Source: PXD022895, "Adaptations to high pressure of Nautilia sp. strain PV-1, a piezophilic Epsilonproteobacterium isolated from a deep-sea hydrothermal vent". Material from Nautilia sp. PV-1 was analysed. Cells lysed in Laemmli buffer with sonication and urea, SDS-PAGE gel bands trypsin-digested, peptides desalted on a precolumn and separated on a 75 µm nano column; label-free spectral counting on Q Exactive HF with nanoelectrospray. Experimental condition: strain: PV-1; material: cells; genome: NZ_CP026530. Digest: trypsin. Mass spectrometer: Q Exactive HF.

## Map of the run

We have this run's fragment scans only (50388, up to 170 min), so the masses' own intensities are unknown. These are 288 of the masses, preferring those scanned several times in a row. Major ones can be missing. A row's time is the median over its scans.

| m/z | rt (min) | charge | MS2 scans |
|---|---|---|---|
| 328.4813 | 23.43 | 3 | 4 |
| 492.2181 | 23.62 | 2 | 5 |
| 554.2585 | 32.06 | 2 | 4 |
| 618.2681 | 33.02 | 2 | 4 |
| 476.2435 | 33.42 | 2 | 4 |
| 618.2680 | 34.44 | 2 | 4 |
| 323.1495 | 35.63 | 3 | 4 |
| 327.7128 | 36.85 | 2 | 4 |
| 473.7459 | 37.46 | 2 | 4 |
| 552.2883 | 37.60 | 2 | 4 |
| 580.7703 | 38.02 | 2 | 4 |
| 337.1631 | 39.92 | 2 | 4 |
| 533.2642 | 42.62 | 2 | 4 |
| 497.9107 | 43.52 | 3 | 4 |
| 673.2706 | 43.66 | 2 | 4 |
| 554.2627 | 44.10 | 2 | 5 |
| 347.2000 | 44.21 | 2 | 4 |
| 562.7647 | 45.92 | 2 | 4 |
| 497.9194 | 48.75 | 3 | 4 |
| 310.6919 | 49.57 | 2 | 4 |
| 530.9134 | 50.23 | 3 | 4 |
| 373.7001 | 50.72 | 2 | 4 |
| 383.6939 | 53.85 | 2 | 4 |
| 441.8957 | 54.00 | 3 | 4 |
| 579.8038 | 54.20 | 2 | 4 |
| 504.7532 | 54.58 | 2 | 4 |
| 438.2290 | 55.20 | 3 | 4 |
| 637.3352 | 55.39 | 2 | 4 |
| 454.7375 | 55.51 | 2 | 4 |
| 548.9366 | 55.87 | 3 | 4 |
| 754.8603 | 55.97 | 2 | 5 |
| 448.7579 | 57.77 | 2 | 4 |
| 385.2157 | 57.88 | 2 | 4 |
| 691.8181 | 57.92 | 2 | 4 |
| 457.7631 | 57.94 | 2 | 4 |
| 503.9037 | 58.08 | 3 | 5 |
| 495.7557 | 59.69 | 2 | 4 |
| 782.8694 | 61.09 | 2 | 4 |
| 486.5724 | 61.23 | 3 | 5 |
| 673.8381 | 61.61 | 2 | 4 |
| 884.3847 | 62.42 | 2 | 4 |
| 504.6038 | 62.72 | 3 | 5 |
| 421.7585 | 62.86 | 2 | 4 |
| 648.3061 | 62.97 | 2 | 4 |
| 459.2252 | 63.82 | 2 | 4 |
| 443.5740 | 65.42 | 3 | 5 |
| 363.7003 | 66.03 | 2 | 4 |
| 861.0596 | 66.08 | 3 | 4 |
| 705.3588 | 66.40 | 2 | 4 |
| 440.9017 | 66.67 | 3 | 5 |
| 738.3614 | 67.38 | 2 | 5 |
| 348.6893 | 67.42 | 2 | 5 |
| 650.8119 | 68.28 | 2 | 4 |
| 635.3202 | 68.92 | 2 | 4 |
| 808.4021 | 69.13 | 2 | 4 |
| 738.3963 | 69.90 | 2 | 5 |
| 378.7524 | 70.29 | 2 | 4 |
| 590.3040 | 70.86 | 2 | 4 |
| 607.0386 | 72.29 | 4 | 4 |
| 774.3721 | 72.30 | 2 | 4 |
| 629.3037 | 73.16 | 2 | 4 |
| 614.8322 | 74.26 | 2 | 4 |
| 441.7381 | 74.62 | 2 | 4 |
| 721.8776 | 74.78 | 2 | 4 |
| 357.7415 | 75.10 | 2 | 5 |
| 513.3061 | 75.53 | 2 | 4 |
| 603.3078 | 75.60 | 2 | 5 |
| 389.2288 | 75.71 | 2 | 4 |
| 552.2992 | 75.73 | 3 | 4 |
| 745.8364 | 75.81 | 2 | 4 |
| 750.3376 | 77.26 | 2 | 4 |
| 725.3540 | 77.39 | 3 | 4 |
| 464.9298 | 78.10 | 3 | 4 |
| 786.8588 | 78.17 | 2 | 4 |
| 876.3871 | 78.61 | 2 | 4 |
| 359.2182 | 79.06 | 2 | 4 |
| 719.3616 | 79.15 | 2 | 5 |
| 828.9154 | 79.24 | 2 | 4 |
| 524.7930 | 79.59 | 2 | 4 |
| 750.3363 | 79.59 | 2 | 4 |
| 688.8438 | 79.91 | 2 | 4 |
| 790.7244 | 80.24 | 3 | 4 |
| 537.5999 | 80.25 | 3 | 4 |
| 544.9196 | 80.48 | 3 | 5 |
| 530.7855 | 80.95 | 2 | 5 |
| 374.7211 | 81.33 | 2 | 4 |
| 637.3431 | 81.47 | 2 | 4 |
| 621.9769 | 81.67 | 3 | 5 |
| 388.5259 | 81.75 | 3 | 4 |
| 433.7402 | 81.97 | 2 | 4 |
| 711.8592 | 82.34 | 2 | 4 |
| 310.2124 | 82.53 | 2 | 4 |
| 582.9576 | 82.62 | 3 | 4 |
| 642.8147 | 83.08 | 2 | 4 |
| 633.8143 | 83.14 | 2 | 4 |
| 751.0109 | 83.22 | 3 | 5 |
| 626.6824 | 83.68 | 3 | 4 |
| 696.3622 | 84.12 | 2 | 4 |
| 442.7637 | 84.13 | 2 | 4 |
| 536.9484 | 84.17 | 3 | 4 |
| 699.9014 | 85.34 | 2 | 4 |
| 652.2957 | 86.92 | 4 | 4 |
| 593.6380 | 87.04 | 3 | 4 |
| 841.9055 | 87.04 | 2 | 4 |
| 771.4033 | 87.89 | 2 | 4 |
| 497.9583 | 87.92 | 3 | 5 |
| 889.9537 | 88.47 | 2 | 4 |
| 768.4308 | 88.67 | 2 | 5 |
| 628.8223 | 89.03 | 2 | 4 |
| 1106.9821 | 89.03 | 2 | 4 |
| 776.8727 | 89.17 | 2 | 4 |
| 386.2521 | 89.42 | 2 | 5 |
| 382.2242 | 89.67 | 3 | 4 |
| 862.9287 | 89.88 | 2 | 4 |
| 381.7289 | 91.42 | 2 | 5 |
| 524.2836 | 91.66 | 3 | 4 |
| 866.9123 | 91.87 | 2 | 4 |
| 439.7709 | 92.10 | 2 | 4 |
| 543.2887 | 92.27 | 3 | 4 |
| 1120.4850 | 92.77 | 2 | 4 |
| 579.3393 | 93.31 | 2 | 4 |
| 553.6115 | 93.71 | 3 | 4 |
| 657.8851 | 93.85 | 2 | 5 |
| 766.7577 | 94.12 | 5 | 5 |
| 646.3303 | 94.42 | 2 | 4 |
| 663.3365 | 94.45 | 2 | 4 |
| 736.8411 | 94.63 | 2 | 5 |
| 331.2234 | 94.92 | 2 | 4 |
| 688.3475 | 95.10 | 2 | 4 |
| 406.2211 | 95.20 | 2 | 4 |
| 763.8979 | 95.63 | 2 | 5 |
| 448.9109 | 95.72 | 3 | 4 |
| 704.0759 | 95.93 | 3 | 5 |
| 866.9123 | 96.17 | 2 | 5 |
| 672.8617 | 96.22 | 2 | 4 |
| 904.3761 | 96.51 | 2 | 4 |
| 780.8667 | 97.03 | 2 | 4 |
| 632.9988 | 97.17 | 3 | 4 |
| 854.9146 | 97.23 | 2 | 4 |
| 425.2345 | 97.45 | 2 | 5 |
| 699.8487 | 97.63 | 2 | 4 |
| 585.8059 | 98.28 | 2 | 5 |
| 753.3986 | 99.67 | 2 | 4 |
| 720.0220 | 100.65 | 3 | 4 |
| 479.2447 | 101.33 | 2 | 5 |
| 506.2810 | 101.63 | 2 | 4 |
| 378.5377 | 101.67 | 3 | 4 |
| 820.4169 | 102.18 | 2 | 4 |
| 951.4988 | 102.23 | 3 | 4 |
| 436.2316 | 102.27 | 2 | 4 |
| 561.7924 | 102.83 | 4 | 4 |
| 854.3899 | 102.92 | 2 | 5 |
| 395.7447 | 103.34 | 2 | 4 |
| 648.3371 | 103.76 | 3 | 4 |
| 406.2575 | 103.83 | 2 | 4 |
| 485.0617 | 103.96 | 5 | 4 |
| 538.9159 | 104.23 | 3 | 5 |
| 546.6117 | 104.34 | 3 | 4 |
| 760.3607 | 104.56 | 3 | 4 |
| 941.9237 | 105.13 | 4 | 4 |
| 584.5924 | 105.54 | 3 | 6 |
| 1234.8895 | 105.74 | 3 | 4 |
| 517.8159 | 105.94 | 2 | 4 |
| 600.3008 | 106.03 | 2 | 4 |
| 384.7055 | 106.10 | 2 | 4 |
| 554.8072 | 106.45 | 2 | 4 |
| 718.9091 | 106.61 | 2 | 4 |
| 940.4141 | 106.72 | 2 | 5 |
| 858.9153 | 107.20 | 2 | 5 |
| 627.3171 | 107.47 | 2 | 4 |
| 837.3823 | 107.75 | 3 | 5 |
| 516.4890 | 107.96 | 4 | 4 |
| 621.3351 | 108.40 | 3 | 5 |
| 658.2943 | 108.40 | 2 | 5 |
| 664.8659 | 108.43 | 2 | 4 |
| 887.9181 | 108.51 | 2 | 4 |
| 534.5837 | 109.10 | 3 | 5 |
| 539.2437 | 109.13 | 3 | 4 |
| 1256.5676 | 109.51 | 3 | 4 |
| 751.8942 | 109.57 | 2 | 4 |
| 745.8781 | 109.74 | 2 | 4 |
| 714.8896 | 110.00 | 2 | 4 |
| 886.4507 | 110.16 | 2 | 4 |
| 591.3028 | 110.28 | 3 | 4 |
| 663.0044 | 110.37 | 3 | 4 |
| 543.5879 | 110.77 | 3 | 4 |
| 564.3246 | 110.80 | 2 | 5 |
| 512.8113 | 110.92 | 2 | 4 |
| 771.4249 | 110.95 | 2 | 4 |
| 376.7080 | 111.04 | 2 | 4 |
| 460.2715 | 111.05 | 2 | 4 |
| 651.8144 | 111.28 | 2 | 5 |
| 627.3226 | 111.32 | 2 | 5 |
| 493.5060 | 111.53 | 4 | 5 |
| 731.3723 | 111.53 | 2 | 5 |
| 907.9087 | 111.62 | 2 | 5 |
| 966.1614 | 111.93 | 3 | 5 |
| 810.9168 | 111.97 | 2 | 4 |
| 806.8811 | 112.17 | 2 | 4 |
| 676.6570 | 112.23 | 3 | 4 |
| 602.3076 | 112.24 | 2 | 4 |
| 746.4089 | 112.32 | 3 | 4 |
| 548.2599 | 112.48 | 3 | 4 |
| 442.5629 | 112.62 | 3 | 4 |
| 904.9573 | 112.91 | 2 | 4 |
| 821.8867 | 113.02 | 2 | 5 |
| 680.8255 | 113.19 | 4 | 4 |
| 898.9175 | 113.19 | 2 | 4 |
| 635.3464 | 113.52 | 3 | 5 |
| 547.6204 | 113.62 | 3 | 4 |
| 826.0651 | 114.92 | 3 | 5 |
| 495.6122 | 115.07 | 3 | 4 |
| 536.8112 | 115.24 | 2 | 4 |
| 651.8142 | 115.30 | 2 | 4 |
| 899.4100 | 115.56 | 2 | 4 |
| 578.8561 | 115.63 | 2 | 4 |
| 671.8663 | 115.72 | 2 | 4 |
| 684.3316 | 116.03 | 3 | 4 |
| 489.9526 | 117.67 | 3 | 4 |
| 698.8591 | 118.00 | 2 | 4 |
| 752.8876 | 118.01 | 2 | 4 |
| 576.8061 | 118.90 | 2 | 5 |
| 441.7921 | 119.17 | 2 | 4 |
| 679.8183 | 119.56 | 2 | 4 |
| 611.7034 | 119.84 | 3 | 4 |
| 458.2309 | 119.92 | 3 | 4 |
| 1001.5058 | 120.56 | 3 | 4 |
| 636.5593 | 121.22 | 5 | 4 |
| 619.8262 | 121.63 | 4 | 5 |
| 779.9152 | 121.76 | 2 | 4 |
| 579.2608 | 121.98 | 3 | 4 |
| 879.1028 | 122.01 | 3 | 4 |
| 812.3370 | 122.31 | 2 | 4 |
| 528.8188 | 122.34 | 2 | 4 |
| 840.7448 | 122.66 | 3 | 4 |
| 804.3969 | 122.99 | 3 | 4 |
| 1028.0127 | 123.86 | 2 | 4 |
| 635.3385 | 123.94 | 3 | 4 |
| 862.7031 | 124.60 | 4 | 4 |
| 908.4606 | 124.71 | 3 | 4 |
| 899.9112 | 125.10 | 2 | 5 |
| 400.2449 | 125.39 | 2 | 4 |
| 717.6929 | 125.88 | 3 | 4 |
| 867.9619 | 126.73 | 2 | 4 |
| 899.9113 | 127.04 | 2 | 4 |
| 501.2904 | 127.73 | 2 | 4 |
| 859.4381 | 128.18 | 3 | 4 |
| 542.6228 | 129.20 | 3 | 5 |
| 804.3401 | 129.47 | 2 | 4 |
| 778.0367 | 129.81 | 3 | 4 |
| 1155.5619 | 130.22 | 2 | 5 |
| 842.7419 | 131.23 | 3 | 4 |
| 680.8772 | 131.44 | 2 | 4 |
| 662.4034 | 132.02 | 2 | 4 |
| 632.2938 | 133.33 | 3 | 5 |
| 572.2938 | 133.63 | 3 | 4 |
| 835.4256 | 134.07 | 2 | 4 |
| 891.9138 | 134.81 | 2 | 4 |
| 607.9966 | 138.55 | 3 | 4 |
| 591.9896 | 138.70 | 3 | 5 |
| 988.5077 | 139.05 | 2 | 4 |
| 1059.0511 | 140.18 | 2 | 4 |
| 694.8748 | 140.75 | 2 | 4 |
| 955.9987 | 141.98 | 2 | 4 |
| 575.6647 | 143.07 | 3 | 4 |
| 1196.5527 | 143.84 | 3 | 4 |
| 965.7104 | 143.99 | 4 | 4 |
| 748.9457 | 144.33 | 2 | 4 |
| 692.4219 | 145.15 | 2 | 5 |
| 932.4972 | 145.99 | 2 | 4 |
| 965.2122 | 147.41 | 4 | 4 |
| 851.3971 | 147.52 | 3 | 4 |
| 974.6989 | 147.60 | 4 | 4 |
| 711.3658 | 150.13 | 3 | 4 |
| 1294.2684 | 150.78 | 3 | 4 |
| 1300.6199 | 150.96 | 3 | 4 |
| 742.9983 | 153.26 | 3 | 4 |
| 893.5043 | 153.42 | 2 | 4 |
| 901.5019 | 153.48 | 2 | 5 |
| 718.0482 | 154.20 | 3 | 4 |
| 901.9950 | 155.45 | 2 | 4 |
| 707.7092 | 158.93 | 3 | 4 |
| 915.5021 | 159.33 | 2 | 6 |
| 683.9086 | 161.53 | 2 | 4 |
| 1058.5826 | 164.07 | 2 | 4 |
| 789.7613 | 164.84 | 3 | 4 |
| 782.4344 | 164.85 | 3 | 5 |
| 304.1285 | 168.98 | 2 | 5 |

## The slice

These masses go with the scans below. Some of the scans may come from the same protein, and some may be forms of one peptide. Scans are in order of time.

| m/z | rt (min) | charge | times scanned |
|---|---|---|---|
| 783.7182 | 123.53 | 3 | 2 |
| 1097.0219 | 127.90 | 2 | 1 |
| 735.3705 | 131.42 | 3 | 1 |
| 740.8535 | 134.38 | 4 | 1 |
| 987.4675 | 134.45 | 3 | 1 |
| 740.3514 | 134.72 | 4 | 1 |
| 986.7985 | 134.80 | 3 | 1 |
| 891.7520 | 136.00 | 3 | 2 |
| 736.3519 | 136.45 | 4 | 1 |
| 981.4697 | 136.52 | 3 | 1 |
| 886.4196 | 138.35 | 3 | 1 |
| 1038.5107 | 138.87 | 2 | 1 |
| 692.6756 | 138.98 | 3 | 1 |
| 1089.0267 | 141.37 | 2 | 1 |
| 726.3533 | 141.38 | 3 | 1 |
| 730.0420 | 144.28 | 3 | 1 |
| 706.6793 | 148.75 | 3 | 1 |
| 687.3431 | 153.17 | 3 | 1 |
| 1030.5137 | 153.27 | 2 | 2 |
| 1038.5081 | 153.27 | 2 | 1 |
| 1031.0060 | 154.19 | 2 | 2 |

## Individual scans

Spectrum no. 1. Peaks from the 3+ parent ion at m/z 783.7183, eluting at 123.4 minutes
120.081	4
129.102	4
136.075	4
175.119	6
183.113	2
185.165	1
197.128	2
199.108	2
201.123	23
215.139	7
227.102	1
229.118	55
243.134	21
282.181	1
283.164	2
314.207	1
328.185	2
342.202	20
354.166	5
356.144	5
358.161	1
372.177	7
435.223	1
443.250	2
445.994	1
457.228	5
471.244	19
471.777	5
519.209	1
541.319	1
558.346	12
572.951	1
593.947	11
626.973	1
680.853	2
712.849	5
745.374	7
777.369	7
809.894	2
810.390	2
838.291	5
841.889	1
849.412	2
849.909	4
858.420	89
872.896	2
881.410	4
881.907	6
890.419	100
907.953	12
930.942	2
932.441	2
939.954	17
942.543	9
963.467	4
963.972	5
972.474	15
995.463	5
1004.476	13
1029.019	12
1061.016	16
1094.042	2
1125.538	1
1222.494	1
Labelled peaks: 175.119 = y1; 558.346 = y4; 942.543 = y8; 471.777 = y8^2+; 712.849 = y12^2+; 777.369 = y13^2+; 841.889 = y14^2+; 890.419 = y15^2+; 939.954 = y16^2+; 1004.476 = y17^2+; 1061.016 = y18^2+; 1125.538 = y19^2+; 229.118 = b2; 342.202 = b3; 471.244 = b4; 541.319 = y4-NH3; 328.185 = y5-H2O^2+; 680.853 = y12-CH4SO^2+; 745.374 = y13-CH4SO^2+; 809.894 = y14-CH4SO^2+; 858.420 = y15-CH4SO^2+; 881.410 = y15-H2O^2+; 881.907 = y15-NH3^2+; 907.953 = y16-CH4SO^2+; 930.942 = y16-H2O^2+; 972.474 = y17-CH4SO^2+; 995.463 = y17-H2O^2+; 1029.019 = y18-CH4SO^2+; 201.123 = a2; 314.207 = a3; 443.250 = a4; 197.128 = VP internal; 199.108 = PE-CO internal; 215.139 = EI-CO internal; 227.102 = PE internal; 243.134 = EI internal; 354.166 = EIE-H2O internal; 356.144 = PEE internal; 372.177 = EIE internal; 519.209 = PEEY internal; 136.075 = immonium Y; 810.390 = y14-CH4SO^2+ 13C
Ranked matches: {"VEIEVPEEYM(ox)GDVIGDINRR": "99%"}

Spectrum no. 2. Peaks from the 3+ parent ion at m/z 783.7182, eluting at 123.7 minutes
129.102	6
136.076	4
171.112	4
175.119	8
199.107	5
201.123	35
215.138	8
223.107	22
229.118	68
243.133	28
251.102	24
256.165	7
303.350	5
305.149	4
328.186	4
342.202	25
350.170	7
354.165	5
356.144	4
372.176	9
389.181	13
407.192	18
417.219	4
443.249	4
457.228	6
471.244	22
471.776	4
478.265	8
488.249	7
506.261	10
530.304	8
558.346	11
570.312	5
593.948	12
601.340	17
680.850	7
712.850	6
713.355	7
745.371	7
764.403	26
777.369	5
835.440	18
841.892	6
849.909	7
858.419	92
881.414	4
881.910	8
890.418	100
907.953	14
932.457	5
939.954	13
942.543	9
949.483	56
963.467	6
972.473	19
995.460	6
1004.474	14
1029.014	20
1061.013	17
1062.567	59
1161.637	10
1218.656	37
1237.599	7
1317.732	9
The same precursor as scan 1 and at about the same time. Recurring here: that scan's y8^2+, y12^2+, y13^2+, y14^2+, y15^2+, y16^2+, y17^2+ and y18^2+.
Labelled peaks: 175.119 = y1; 558.346 = y4; 942.543 = y8; 471.776 = y8^2+; 712.850 = y12^2+; 777.369 = y13^2+; 841.892 = y14^2+; 890.418 = y15^2+; 939.954 = y16^2+; 1004.474 = y17^2+; 1061.013 = y18^2+; 229.118 = b2; 342.202 = b3; 471.244 = b4; 570.312 = b5; 328.186 = y5-H2O^2+; 680.850 = y12-CH4SO^2+; 745.371 = y13-CH4SO^2+; 858.419 = y15-CH4SO^2+; 881.414 = y15-H2O^2+; 881.910 = y15-NH3^2+; 907.953 = y16-CH4SO^2+; 972.473 = y17-CH4SO^2+; 995.460 = y17-H2O^2+; 1029.014 = y18-CH4SO^2+; 201.123 = a2; 443.249 = a4; 354.165 = EIE-H2O internal; 356.144 = PEE internal; 372.176 = EIE internal; 136.076 = immonium Y; 713.355 = y12^2+ 13C
Ranked matches: {"VEIEVPEEYM(ox)GDVIGDINRR": "99%"}

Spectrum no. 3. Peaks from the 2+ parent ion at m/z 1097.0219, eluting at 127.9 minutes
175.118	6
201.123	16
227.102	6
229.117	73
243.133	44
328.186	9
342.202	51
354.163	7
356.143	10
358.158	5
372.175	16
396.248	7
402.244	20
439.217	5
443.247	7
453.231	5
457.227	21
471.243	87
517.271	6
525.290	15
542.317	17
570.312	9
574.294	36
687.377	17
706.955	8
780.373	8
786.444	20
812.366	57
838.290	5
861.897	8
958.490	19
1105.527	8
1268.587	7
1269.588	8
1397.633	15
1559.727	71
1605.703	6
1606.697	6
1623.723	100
Against scan 2, the neutral mass is about 156.10 Da lighter. Recurring here: that scan's b2, b3, b4, b5 and y1. Moved by the same mass, divided by the ion's charge: scan 2's y4 to 402.244 (y3 here), y8 to 786.444 (y7 here), y15^2+ to 812.366 (y14^2+ here), y16^2+ to 861.897 (y15^2+ here).
Labelled peaks: 175.118 = y1; 402.244 = y3; 517.271 = y4; 574.294 = y5; 687.377 = y6; 786.444 = y7; 958.490 = y9; 1105.527 = y10; 1268.587 = y11; 1397.633 = y12; 1623.723 = y14; 812.366 = y14^2+; 861.897 = y15^2+; 229.117 = b2; 342.202 = b3; 471.243 = b4; 570.312 = b5; 1559.727 = y14-CH4SO; 1605.703 = y14-H2O; 1606.697 = y14-NH3; 780.373 = y14-CH4SO^2+; 453.231 = b4-H2O; 201.123 = a2; 443.247 = a4; 542.317 = a5; 227.102 = PE internal; 243.133 = EI internal; 328.186 = DVI internal; 354.163 = EIE-H2O internal; 356.143 = PEE internal; 372.175 = EIE internal; 1269.588 = y11 13C
Ranked matches: {"VEIEVPEEYM(ox)GDVIGDINR": "99%"}

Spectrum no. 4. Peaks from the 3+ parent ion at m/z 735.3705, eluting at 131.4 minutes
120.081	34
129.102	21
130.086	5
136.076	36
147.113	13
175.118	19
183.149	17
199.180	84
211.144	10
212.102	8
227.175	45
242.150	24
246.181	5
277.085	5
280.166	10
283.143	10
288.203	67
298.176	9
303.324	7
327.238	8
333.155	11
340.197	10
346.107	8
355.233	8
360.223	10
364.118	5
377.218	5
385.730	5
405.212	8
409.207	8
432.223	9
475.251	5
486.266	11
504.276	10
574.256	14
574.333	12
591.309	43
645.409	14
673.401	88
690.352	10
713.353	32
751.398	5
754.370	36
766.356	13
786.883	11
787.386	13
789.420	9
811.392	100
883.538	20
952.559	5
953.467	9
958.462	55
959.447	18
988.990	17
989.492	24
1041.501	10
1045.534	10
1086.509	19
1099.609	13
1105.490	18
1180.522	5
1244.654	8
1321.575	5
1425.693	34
Labelled peaks: 175.118 = y1; 288.203 = y2; 504.276 = y4; 591.309 = y5; 754.370 = y6; 811.392 = y7; 958.462 = y8; 1105.490 = y9; 1321.575 = y11; 766.356 = y13^2+; 574.333 = b5; 673.401 = b6; 385.730 = b7^2+; 883.538 = b8; 1099.609 = b10; 486.266 = y4-H2O; 1041.501 = y9-CH4SO; 377.218 = b7-NH3^2+; 952.559 = b9-H2O; 645.409 = a6; 183.149 = PL-CO internal; 211.144 = PL internal; 277.085 = EM(ox) internal; 280.166 = PLS-H2O internal; 298.176 = PLS internal; 333.155 = NAF internal; 346.107 = SEM(ox)-H2O internal; 364.118 = SEM(ox) internal; 432.223 = NAFV internal; 574.256 = PLSEM(ox) internal; 120.081 = immonium F; 136.076 = immonium Y
Ranked matches: {"KINAFVPLSEM(ox)FGYSTDLR": "99%"}

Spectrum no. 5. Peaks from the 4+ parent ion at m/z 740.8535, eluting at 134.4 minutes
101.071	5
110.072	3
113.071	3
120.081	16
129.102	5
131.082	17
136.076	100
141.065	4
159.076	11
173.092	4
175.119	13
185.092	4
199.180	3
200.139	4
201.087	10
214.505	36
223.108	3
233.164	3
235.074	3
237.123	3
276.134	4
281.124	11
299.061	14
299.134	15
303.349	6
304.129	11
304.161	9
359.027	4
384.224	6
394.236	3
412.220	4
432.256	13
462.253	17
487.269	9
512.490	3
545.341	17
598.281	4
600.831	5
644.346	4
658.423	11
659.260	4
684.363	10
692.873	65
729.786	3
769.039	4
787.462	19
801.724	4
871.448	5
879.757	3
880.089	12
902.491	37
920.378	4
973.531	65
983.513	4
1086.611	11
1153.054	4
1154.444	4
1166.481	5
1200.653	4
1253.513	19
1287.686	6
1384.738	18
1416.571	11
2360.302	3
Labelled peaks: 175.119 = y1; 304.161 = y2; 432.256 = y3; 545.341 = y4; 658.423 = y5; 787.462 = y6; 394.236 = y6^2+; 902.491 = y7; 973.531 = y8; 487.269 = y8^2+; 1086.611 = y9; 1200.653 = y10; 600.831 = y10^2+; 1287.686 = y11; 644.346 = y11^2+; 1384.738 = y12; 692.873 = y12^2+; 462.253 = y12^3+; 871.448 = y15^2+; 801.724 = y20^3+; 879.757 = y22^3+; 159.076 = b2; 684.363 = y12-NH3^2+; 141.065 = b2-H2O; 304.129 = b3-H2O; 131.082 = a2; 185.092 = PS internal; 235.074 = SM(ox) internal; 281.124 = PSN-H2O internal; 299.134 = PSN internal; 412.220 = PSNI internal; 598.281 = PSNIAD internal; 110.072 = immonium H; 120.081 = immonium F; 136.076 = immonium Y; 880.089 = y22^3+ 13C
Ranked matches: {"GTYSM(ox)VFDHYEEVPSNIADEIIKER with an M+2 precursor": "98%"}

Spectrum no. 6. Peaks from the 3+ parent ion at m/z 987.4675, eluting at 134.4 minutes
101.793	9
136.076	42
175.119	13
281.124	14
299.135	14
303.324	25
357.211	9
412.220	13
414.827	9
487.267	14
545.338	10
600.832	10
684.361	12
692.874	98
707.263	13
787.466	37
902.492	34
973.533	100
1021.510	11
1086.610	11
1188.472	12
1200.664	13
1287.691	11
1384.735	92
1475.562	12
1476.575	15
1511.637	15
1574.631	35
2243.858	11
Labelled peaks: 175.119 = y1; 545.338 = y4; 787.466 = y6; 902.492 = y7; 973.533 = y8; 487.267 = y8^2+; 1086.610 = y9; 1200.664 = y10; 600.832 = y10^2+; 1287.691 = y11; 1384.735 = y12; 692.874 = y12^2+; 1021.510 = y17^2+; 1475.562 = b12; 1574.631 = b13; 684.361 = y12-NH3^2+; 281.124 = PSN-H2O internal; 299.135 = PSN internal; 412.220 = PSNI internal; 136.076 = immonium Y; 1476.575 = b12 13C
Ranked matches: {"GTYSM(ox)VFDHYEEVPSNIADEIIKER with an M+2 precursor": "90%"}

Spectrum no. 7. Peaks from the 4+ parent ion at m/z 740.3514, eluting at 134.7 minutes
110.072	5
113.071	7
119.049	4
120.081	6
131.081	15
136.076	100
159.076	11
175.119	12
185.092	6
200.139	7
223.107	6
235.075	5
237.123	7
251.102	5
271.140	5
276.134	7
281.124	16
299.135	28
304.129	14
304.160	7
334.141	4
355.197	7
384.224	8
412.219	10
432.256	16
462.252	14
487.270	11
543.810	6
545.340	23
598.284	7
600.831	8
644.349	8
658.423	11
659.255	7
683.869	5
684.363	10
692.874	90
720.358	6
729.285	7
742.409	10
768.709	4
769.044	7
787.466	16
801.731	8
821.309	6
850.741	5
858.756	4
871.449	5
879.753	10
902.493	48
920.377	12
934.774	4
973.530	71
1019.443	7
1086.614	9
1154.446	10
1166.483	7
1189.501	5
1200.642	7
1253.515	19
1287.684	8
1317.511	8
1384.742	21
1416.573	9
Labelled peaks: 175.119 = y1; 304.160 = y2; 432.256 = y3; 545.340 = y4; 658.423 = y5; 787.466 = y6; 902.493 = y7; 973.530 = y8; 487.270 = y8^2+; 1086.614 = y9; 543.810 = y9^2+; 600.831 = y10^2+; 1287.684 = y11; 644.349 = y11^2+; 1384.742 = y12; 692.874 = y12^2+; 462.252 = y12^3+; 742.409 = y13^2+; 871.449 = y15^2+; 768.709 = y19^3+; 801.731 = y20^3+; 850.741 = y21^3+; 879.753 = y22^3+; 159.076 = b2; 683.869 = y12-H2O^2+; 684.363 = y12-NH3^2+; 304.129 = b3-H2O; 729.285 = b12-H2O^2+; 131.081 = a2; 185.092 = PS internal; 223.107 = YS-CO internal; 235.075 = SM(ox) internal; 251.102 = YS internal; 281.124 = PSN-H2O internal; 299.135 = PSN internal; 334.141 = SM(ox)V internal; 412.219 = PSNI internal; 598.284 = PSNIAD internal; 110.072 = immonium H; 120.081 = immonium F; 136.076 = immonium Y; 769.044 = y19^3+ 13C
Ranked matches: {"GTYSM(ox)VFDHYEEVPSNIADEIIKER": "99%"}

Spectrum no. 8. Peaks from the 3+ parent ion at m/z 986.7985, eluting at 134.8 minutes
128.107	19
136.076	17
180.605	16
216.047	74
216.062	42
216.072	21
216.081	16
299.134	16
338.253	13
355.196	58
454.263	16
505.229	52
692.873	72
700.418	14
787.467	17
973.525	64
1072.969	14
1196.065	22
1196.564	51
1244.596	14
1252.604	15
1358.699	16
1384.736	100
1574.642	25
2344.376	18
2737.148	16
The same neutral mass as scan 7, at another charge and at about the same time. Recurring here: scan 7's y6, y8, y12 and y12^2+.
Labelled peaks: 787.467 = y6; 973.525 = y8; 1384.736 = y12; 692.873 = y12^2+; 1574.642 = b13; 299.134 = PSN internal; 136.076 = immonium Y
Ranked matches: {"GTYSM(ox)VFDHYEEVPSNIADEIIKER": "60%", "something else": "40%"}

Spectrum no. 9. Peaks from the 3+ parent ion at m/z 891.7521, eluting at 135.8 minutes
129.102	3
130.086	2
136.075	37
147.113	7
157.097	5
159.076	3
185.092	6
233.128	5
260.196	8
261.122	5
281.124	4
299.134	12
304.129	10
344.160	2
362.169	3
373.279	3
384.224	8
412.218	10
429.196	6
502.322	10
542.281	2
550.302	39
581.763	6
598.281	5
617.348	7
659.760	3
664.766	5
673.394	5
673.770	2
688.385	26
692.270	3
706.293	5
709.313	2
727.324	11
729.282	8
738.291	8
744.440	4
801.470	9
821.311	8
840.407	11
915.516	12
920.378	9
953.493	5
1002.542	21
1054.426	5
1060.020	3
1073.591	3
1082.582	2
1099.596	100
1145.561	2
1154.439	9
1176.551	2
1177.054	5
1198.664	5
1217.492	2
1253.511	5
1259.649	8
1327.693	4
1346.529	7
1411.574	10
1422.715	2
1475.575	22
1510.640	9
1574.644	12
Relative to scan 7, this peptide measures about 285.14 Da lighter. Shared peaks include that scan's b2. Moved by the same mass: that scan's y3 to 147.113 (y1 here), y4 to 260.196 (y2 here), y5 to 373.279 (y3 here), y6 to 502.322 (y4 here), y7 to 617.348 (y5 here).
Labelled peaks: 147.113 = y1; 260.196 = y2; 373.279 = y3; 502.322 = y4; 617.348 = y5; 688.385 = y6; 801.470 = y7; 915.516 = y8; 1002.542 = y9; 1099.596 = y10; 550.302 = y10^2+; 1198.664 = y11; 1176.551 = y20^2+; 159.076 = b2; 1054.426 = b9; 1217.492 = b10; 1346.529 = b11; 673.770 = b11^2+; 1475.575 = b12; 738.291 = b12^2+; 1574.644 = b13; 129.102 = y1-H2O; 130.086 = y1-NH3; 304.129 = b3-H2O; 664.766 = b11-H2O^2+; 1411.574 = b12-CH4SO; 729.282 = b12-H2O^2+; 1510.640 = b13-CH4SO; 157.097 = PS-CO internal; 185.092 = PS internal; 281.124 = PSN-H2O internal; 299.134 = PSN internal; 362.169 = VFD internal; 412.218 = PSNI internal; 429.196 = IADE internal; 598.281 = PSNIAD internal; 136.075 = immonium Y; 1177.054 = y20^2+ 13C
Ranked matches: {"GTYSM(ox)VFDHYEEVPSNIADEIIK": "99%"}

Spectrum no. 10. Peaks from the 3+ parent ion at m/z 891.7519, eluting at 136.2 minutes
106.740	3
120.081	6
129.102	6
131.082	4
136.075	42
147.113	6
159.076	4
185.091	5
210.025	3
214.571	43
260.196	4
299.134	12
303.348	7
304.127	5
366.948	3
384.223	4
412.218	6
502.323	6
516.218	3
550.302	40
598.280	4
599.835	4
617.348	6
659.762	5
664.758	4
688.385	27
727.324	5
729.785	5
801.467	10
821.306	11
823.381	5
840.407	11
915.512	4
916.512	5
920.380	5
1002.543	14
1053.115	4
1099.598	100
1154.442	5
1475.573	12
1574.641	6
Same precursor as scan 9 and at about the same time. Recurring here: scan 9's y4, y5, y6, y7, y8, y9, y10 and y10^2+.
Labelled peaks: 147.113 = y1; 260.196 = y2; 502.323 = y4; 617.348 = y5; 688.385 = y6; 801.467 = y7; 915.512 = y8; 1002.543 = y9; 1099.598 = y10; 550.302 = y10^2+; 599.835 = y11^2+; 159.076 = b2; 1475.573 = b12; 1574.641 = b13; 129.102 = y1-H2O; 304.127 = b3-H2O; 664.758 = b11-H2O^2+; 131.082 = a2; 185.091 = PS internal; 299.134 = PSN internal; 412.218 = PSNI internal; 598.280 = PSNIAD internal; 120.081 = immonium F; 136.075 = immonium Y
Ranked matches: {"GTYSM(ox)VFDHYEEVPSNIADEIIK": "99%"}

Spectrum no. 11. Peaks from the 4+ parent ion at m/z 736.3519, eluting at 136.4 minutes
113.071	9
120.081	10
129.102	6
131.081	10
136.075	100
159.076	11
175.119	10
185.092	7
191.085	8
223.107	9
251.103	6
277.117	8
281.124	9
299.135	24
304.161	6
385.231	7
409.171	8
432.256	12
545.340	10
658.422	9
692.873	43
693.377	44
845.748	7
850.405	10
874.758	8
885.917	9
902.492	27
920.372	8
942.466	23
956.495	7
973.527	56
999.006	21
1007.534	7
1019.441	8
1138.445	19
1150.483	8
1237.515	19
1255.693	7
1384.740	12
Compared with scan 7, the neutral mass is about 16.00 Da lighter. Shared peaks include scan 7's y2, y3, y4, y5, y7, y8, y12 and y12^2+.
Labelled peaks: 175.119 = y1; 304.161 = y2; 432.256 = y3; 545.340 = y4; 658.422 = y5; 902.492 = y7; 973.527 = y8; 1384.740 = y12; 692.873 = y12^2+; 159.076 = b2; 409.171 = b4; 385.231 = y6-H2O^2+; 956.495 = y8-NH3; 920.372 = b16-NH3^2+; 131.081 = a2; 185.092 = PS internal; 223.107 = YS-CO internal; 251.103 = YS internal; 281.124 = PSN-H2O internal; 299.135 = PSN internal; 120.081 = immonium F; 136.075 = immonium Y; 693.377 = y12^2+ 13C
Ranked matches: {"GTYSMVFDHYEEVPSNIADEIIKER": "90%"}

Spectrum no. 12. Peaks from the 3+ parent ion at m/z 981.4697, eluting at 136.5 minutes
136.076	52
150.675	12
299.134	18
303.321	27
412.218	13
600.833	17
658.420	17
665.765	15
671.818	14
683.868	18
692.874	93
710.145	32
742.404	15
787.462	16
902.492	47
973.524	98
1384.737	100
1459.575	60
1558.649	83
The same neutral mass as scan 11, in a different charge state and at about the same time. The peaks in common include scan 11's y5, y7, y8, y12 and y12^2+.
Labelled peaks: 658.420 = y5; 787.462 = y6; 902.492 = y7; 973.524 = y8; 600.833 = y10^2+; 1384.737 = y12; 692.874 = y12^2+; 742.404 = y13^2+; 665.765 = b11^2+; 1459.575 = b12; 1558.649 = b13; 683.868 = y12-H2O^2+; 299.134 = PSN internal; 412.218 = PSNI internal; 136.076 = immonium Y
Ranked matches: {"GTYSMVFDHYEEVPSNIADEIIKER": "90%"}

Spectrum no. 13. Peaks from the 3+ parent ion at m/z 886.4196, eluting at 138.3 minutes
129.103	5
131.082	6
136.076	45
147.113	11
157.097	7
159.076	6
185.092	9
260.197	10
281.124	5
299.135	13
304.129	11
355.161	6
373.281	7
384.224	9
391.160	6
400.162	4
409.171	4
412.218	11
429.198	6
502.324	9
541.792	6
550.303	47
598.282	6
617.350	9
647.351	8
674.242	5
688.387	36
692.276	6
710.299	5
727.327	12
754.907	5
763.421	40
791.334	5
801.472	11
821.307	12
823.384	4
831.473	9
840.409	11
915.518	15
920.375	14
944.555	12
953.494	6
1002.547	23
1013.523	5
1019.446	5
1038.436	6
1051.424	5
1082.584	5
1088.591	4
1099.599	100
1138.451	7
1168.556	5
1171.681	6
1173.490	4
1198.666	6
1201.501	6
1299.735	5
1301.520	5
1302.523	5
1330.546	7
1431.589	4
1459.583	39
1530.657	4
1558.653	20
Against scan 10, the neutral mass is about 16.00 Da lighter. Shared peaks include that scan's y4, y5, y6, y7, y8, y9, y10 and y10^2+. Shifted by that mass: scan 10's b12 to 1459.583, b13 to 1558.653.
Labelled peaks: 147.113 = y1; 260.197 = y2; 373.281 = y3; 502.324 = y4; 617.350 = y5; 688.387 = y6; 801.472 = y7; 915.518 = y8; 1002.547 = y9; 1099.599 = y10; 550.303 = y10^2+; 1198.666 = y11; 1168.556 = y20^2+; 159.076 = b2; 409.171 = b4; 1038.436 = b9; 1201.501 = b10; 1330.546 = b11; 1459.583 = b12; 1558.653 = b13; 129.103 = y1-H2O; 541.792 = y10-NH3^2+; 304.129 = b3-H2O; 391.160 = b4-H2O; 920.375 = b16-NH3^2+; 131.082 = a2; 1431.589 = a12; 1530.657 = a13; 157.097 = PS-CO internal; 185.092 = PS internal; 281.124 = PSN-H2O internal; 299.135 = PSN internal; 400.162 = FDH internal; 412.218 = PSNI internal; 429.198 = IADE internal; 598.282 = PSNIAD internal; 136.076 = immonium Y
Ranked matches: {"GTYSMVFDHYEEVPSNIADEIIK": "99%"}

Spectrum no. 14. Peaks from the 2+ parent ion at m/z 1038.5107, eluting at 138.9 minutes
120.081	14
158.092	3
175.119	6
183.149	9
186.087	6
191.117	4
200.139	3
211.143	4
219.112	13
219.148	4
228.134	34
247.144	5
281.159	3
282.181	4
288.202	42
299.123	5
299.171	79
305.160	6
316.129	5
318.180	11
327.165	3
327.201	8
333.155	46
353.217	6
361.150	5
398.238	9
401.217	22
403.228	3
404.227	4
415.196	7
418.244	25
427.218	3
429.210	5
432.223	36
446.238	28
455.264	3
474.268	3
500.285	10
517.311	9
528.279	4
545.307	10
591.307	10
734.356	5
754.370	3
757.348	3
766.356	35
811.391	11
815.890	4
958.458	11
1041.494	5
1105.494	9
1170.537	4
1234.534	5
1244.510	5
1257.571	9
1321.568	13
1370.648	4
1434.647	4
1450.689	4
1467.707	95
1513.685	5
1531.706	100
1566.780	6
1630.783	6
Compared with scan 4, this peptide measures about 128.08 Da lighter. Recurring here: that scan's y2, y5, y6, y7, y8, y9, y11 and y13^2+. Moved by the same mass: scan 4's b5 to 446.238 (b4 here), b6 to 545.307 (b5 here).
Labelled peaks: 175.119 = y1; 288.202 = y2; 403.228 = y3; 591.307 = y5; 754.370 = y6; 811.391 = y7; 958.458 = y8; 1105.494 = y9; 1234.534 = y10; 1321.568 = y11; 1434.647 = y12; 1531.706 = y13; 766.356 = y13^2+; 1630.783 = y14; 815.890 = y14^2+; 228.134 = b2; 299.171 = b3; 446.238 = b4; 545.307 = b5; 158.092 = y1-NH3; 1041.494 = y9-CH4SO; 1170.537 = y10-CH4SO; 1257.571 = y11-CH4SO; 1370.648 = y12-CH4SO; 1467.707 = y13-CH4SO; 1513.685 = y13-H2O; 734.356 = y13-CH4SO^2+; 757.348 = y13-H2O^2+; 1566.780 = y14-CH4SO; 281.159 = b3-H2O; 429.210 = b4-NH3; 528.279 = b5-NH3; 200.139 = a2; 418.244 = a4; 517.311 = a5; 183.149 = PL-CO internal; 186.087 = NA internal; 191.117 = AF-CO internal; 211.143 = PL internal; 219.112 = AF internal; 219.148 = FV-CO internal; 247.144 = FV internal; 318.180 = AFV internal; 333.155 = NAF internal; 427.218 = PLSE internal; 432.223 = NAFV internal; 120.081 = immonium F
Ranked matches: {"INAFVPLSEM(ox)FGYSTDLR": "99%"}

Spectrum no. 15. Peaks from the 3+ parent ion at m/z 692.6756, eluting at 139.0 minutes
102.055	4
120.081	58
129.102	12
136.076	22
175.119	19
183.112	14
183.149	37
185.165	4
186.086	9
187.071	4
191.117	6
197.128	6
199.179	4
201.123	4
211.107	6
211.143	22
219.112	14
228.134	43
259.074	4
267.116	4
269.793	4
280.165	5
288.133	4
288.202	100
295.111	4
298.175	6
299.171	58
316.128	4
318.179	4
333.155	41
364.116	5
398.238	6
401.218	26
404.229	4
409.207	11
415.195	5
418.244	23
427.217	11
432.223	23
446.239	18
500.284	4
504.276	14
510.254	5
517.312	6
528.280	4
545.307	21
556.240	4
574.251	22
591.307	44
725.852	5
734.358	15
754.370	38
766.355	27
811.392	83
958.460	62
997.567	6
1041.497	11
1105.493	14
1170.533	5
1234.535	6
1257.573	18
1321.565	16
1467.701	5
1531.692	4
Same neutral mass as scan 14, in a different charge state and at about the same time. Shared peaks include that scan's y6, y7, y8, y9, y10, y11, y13 and y13^2+.
Labelled peaks: 175.119 = y1; 288.202 = y2; 504.276 = y4; 591.307 = y5; 754.370 = y6; 811.392 = y7; 958.460 = y8; 1105.493 = y9; 1234.535 = y10; 1321.565 = y11; 1531.692 = y13; 766.355 = y13^2+; 228.134 = b2; 299.171 = b3; 446.239 = b4; 545.307 = b5; 1041.497 = y9-CH4SO; 1170.533 = y10-CH4SO; 1257.573 = y11-CH4SO; 734.358 = y13-CH4SO^2+; 211.107 = b2-NH3; 528.280 = b5-NH3; 1467.701 = b13-H2O; 418.244 = a4; 517.312 = a5; 183.112 = LS-H2O internal; 183.149 = PL-CO internal; 186.086 = NA internal; 191.117 = AF-CO internal; 197.128 = VP internal; 201.123 = LS internal; 211.143 = PL internal; 219.112 = AF internal; 267.116 = M(ox)F-CO internal; 280.165 = PLS-H2O internal; 295.111 = M(ox)F internal; 298.175 = PLS internal; 318.179 = AFV internal; 333.155 = NAF internal; 364.116 = SEM(ox) internal; 427.217 = PLSE internal; 432.223 = NAFV internal; 574.251 = PLSEM(ox) internal; 102.055 = immonium E; 120.081 = immonium F; 136.076 = immonium Y
Ranked matches: {"INAFVPLSEM(ox)FGYSTDLR": "99%"}

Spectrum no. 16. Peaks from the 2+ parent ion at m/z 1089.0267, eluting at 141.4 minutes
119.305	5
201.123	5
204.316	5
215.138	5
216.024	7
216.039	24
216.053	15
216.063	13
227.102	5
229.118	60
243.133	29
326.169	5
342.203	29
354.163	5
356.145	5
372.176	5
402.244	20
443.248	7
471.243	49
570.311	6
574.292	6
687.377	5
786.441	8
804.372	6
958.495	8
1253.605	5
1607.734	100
Compared with scan 3, this peptide measures about 15.99 Da lighter. Shared peaks include that scan's b3, b4, b5, y3, y5, y6, y7 and y9. Moved by the same mass, divided by the ion's charge: that scan's y14 to 1607.734, y14^2+ to 804.372.
Labelled peaks: 402.244 = y3; 574.292 = y5; 687.377 = y6; 786.441 = y7; 958.495 = y9; 1607.734 = y14; 804.372 = y14^2+; 229.118 = b2; 342.203 = b3; 471.243 = b4; 570.311 = b5; 201.123 = a2; 443.248 = a4; 215.138 = EI-CO internal; 227.102 = PE internal; 243.133 = EI internal; 326.169 = EVP internal; 354.163 = EIE-H2O internal; 356.145 = PEE internal; 372.176 = EIE internal
Ranked matches: {"VEIEVPEEYMGDVIGDINR": "99%"}

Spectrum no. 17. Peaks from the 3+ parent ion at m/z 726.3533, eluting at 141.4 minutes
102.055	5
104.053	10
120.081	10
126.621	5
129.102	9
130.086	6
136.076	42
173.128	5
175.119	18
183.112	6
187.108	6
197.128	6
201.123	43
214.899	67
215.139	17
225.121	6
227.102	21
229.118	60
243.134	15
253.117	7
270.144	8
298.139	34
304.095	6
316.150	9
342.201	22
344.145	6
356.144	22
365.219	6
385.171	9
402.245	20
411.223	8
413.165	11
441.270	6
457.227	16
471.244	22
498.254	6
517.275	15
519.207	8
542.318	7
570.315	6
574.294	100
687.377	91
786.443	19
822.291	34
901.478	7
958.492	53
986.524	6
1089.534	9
The same neutral mass as scan 16, in a different charge state and at about the same time. Shared peaks include that scan's b3, b4, b5, y3, y5, y6, y7 and y9.
Labelled peaks: 175.119 = y1; 402.245 = y3; 517.275 = y4; 574.294 = y5; 687.377 = y6; 786.443 = y7; 901.478 = y8; 958.492 = y9; 1089.534 = y10; 229.118 = b2; 342.201 = b3; 471.244 = b4; 570.315 = b5; 201.123 = a2; 542.318 = a5; 197.128 = VP internal; 215.139 = EI-CO internal; 225.121 = EI-H2O internal; 227.102 = PE internal; 243.134 = EI internal; 304.095 = MGD internal; 356.144 = PEE internal; 519.207 = PEEY internal; 102.055 = immonium E; 104.053 = immonium M; 136.076 = immonium Y
Ranked matches: {"VEIEVPEEYMGDVIGDINR": "99%"}

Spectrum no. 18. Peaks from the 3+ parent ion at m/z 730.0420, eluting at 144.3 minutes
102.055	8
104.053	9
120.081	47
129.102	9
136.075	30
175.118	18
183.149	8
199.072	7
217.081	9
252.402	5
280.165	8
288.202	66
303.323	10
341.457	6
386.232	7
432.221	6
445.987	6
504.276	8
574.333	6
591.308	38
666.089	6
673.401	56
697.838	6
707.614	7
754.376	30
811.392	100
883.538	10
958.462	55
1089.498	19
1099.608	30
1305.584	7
Relative to scan 4, this peptide measures about 15.99 Da lighter. Recurring here: scan 4's b10, y1, y2, y4, y5, y6, y7 and y8. Shifted by that mass: scan 4's y9 to 1089.498, y11 to 1305.584.
Labelled peaks: 175.118 = y1; 288.202 = y2; 504.276 = y4; 591.308 = y5; 754.376 = y6; 811.392 = y7; 958.462 = y8; 1089.498 = y9; 1305.584 = y11; 574.333 = b5; 673.401 = b6; 883.538 = b8; 1099.608 = b10; 199.072 = SE-H2O internal; 217.081 = SE internal; 432.221 = NAFV internal; 102.055 = immonium E; 104.053 = immonium M; 120.081 = immonium F; 136.075 = immonium Y
Ranked matches: {"KINAFVPLSEMFGYSTDLR": "99%"}

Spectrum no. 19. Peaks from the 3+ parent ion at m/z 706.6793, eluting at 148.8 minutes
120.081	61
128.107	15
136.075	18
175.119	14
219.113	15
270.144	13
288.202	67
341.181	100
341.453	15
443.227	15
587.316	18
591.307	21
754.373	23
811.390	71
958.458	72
Compared with scan 14, this peptide measures about 42.01 Da heavier. The peaks in common include that scan's y1, y2, y5, y6, y7 and y8. Moved by the same mass: that scan's b2 to 270.144, b3 to 341.181, b5 to 587.316.
Labelled peaks: 175.119 = y1; 288.202 = y2; 591.307 = y5; 754.373 = y6; 811.390 = y7; 958.458 = y8; 270.144 = b2; 341.181 = b3; 587.316 = b5; 128.107 = a1; 219.113 = AF internal; 120.081 = immonium F; 136.075 = immonium Y
Ranked matches: {"(ac)-INAFVPLSEM(ox)FGYSTDLR": "85%", "something else": "15%"}

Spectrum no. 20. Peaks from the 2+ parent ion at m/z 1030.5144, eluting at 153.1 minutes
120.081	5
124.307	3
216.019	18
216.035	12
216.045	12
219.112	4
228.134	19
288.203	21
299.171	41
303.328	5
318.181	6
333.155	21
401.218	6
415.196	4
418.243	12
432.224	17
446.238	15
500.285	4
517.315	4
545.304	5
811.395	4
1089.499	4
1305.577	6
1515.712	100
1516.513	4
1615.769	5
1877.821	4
Compared with scan 15, this peptide measures about 15.99 Da lighter. Recurring here: that scan's b2, b3, b4, b5, y2 and y7. Moved by the same mass: that scan's y9 to 1089.499, y11 to 1305.577, y13 to 1515.712.
Labelled peaks: 288.203 = y2; 811.395 = y7; 1089.499 = y9; 1305.577 = y11; 1515.712 = y13; 228.134 = b2; 299.171 = b3; 446.238 = b4; 545.304 = b5; 418.243 = a4; 517.315 = a5; 219.112 = AF internal; 318.181 = AFV internal; 333.155 = NAF internal; 432.224 = NAFV internal; 120.081 = immonium F
Ranked matches: {"INAFVPLSEMFGYSTDLR": "90%"}

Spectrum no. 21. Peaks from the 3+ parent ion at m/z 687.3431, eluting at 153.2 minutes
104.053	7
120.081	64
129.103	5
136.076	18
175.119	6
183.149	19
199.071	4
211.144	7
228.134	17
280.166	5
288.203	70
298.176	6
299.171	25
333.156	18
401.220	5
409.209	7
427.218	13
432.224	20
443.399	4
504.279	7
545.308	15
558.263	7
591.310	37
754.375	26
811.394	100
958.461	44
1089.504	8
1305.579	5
Same neutral mass as scan 20, at another charge and at about the same time. The peaks in common include that scan's b2, b3, b5, y2, y7, y9 and y11.
Labelled peaks: 175.119 = y1; 288.203 = y2; 504.279 = y4; 591.310 = y5; 754.375 = y6; 811.394 = y7; 958.461 = y8; 1089.504 = y9; 1305.579 = y11; 228.134 = b2; 299.171 = b3; 545.308 = b5; 183.149 = PL-CO internal; 211.144 = PL internal; 280.166 = PLS-H2O internal; 298.176 = PLS internal; 333.156 = NAF internal; 427.218 = PLSE internal; 432.224 = NAFV internal; 558.263 = PLSEM internal; 104.053 = immonium M; 120.081 = immonium F; 136.076 = immonium Y
Ranked matches: {"INAFVPLSEMFGYSTDLR": "99%"}

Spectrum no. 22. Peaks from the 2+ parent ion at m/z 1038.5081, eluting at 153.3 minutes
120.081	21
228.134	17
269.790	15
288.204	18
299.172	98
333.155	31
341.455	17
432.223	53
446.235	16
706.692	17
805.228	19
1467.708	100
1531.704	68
Same neutral mass as scan 15, at another charge, but 14 min later. The peaks in common include scan 15's b2, b3, b4, y2 and y13.
Labelled peaks: 288.204 = y2; 1531.704 = y13; 228.134 = b2; 299.172 = b3; 446.235 = b4; 1467.708 = b13-H2O; 333.155 = NAF internal; 432.223 = NAFV internal; 120.081 = immonium F
Ranked matches: {"INAFVPLSEM(ox)FGYSTDLR": "90%"}

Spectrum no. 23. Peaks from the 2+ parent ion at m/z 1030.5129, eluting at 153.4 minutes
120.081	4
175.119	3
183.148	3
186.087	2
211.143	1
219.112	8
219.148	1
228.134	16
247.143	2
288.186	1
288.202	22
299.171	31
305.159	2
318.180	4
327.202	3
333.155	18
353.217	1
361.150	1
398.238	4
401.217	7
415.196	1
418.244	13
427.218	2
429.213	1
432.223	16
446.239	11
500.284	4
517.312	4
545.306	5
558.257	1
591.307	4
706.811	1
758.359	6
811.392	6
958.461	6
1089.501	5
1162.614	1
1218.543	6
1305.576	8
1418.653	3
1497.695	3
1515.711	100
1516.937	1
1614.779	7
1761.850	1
The same precursor as scan 20 and at about the same time. The peaks in common include scan 20's b3, b4, b5, y2, y7, y9, y11 and y13.
Labelled peaks: 175.119 = y1; 288.202 = y2; 591.307 = y5; 811.392 = y7; 958.461 = y8; 1089.501 = y9; 1218.543 = y10; 1305.576 = y11; 1418.653 = y12; 1515.711 = y13; 758.359 = y13^2+; 1614.779 = y14; 1761.850 = y15; 228.134 = b2; 299.171 = b3; 446.239 = b4; 545.306 = b5; 1497.695 = y13-H2O; 429.213 = b4-NH3; 418.244 = a4; 517.312 = a5; 183.148 = PL-CO internal; 186.087 = NA internal; 211.143 = PL internal; 219.112 = AF internal; 219.148 = FV-CO internal; 247.143 = FV internal; 318.180 = AFV internal; 333.155 = NAF internal; 427.218 = PLSE internal; 432.223 = NAFV internal; 558.257 = PLSEM internal; 120.081 = immonium F
Ranked matches: {"INAFVPLSEMFGYSTDLR": "99%"}

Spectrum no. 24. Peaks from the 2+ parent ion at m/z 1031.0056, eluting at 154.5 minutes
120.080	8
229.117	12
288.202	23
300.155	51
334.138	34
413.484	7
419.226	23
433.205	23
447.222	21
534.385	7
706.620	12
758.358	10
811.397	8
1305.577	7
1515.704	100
Against scan 20, this peptide measures about 0.98 Da heavier. Shared peaks include scan 20's y2, y7, y11 and y13. Shifted by that mass: scan 20's b2 to 229.117, b3 to 300.155, b4 to 447.222.
Labelled peaks: 288.202 = y2; 811.397 = y7; 1305.577 = y11; 1515.704 = y13; 758.358 = y13^2+; 229.117 = b2; 300.155 = b3; 447.222 = b4; 419.226 = a4; 334.138 = N(deam)AF internal; 433.205 = N(deam)AFV internal; 120.080 = immonium F
Ranked matches: {"IN(deam)AFVPLSEMFGYSTDLR": "85%", "something else": "15%"}

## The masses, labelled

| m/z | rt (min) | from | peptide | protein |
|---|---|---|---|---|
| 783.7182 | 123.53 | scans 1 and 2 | VEIEVPEEYM(ox)GDVIGDINRR | fusA |
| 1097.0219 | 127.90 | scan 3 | VEIEVPEEYM(ox)GDVIGDINR | fusA |
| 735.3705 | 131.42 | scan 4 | KINAFVPLSEM(ox)FGYSTDLR | fusA |
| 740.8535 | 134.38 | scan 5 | GTYSM(ox)VFDHYEEVPSNIADEIIKER with an M+2 precursor | fusA |
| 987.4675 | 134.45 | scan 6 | GTYSM(ox)VFDHYEEVPSNIADEIIKER with an M+2 precursor | fusA |
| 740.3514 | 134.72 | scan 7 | GTYSM(ox)VFDHYEEVPSNIADEIIKER | fusA |
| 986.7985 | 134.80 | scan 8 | GTYSM(ox)VFDHYEEVPSNIADEIIKER (uncertain) | fusA, if the peptide is right |
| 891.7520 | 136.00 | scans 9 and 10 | GTYSM(ox)VFDHYEEVPSNIADEIIK | fusA |
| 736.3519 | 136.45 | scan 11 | GTYSMVFDHYEEVPSNIADEIIKER | fusA |
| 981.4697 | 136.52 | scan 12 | GTYSMVFDHYEEVPSNIADEIIKER | fusA |
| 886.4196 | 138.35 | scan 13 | GTYSMVFDHYEEVPSNIADEIIK | fusA |
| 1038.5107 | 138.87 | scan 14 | INAFVPLSEM(ox)FGYSTDLR | fusA |
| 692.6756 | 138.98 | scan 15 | INAFVPLSEM(ox)FGYSTDLR | fusA |
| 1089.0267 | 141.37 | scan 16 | VEIEVPEEYMGDVIGDINR | fusA |
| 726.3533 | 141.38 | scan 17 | VEIEVPEEYMGDVIGDINR | fusA |
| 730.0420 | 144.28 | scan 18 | KINAFVPLSEMFGYSTDLR | fusA |
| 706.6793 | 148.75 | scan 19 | (ac)-INAFVPLSEM(ox)FGYSTDLR | fusA |
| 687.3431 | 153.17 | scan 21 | INAFVPLSEMFGYSTDLR | fusA |
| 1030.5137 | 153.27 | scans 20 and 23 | INAFVPLSEMFGYSTDLR | fusA |
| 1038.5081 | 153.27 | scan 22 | INAFVPLSEM(ox)FGYSTDLR | fusA |
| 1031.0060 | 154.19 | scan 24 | IN(deam)AFVPLSEMFGYSTDLR | fusA |

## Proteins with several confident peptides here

- Scans 1, 2, 3, 4, 5, 6, 7, 9, 10, 11, 12, 13, 14, 15, 16, 17, 18, 19, 20, 21, 22, 23 and 24: 6 peptides of Elongation factor G (fusA, B9L7K0, Nautilia profundicola). These scans cover residues 608-627, 642-660 and 667-691 of its 693 residues. Scan 8 may belong here too.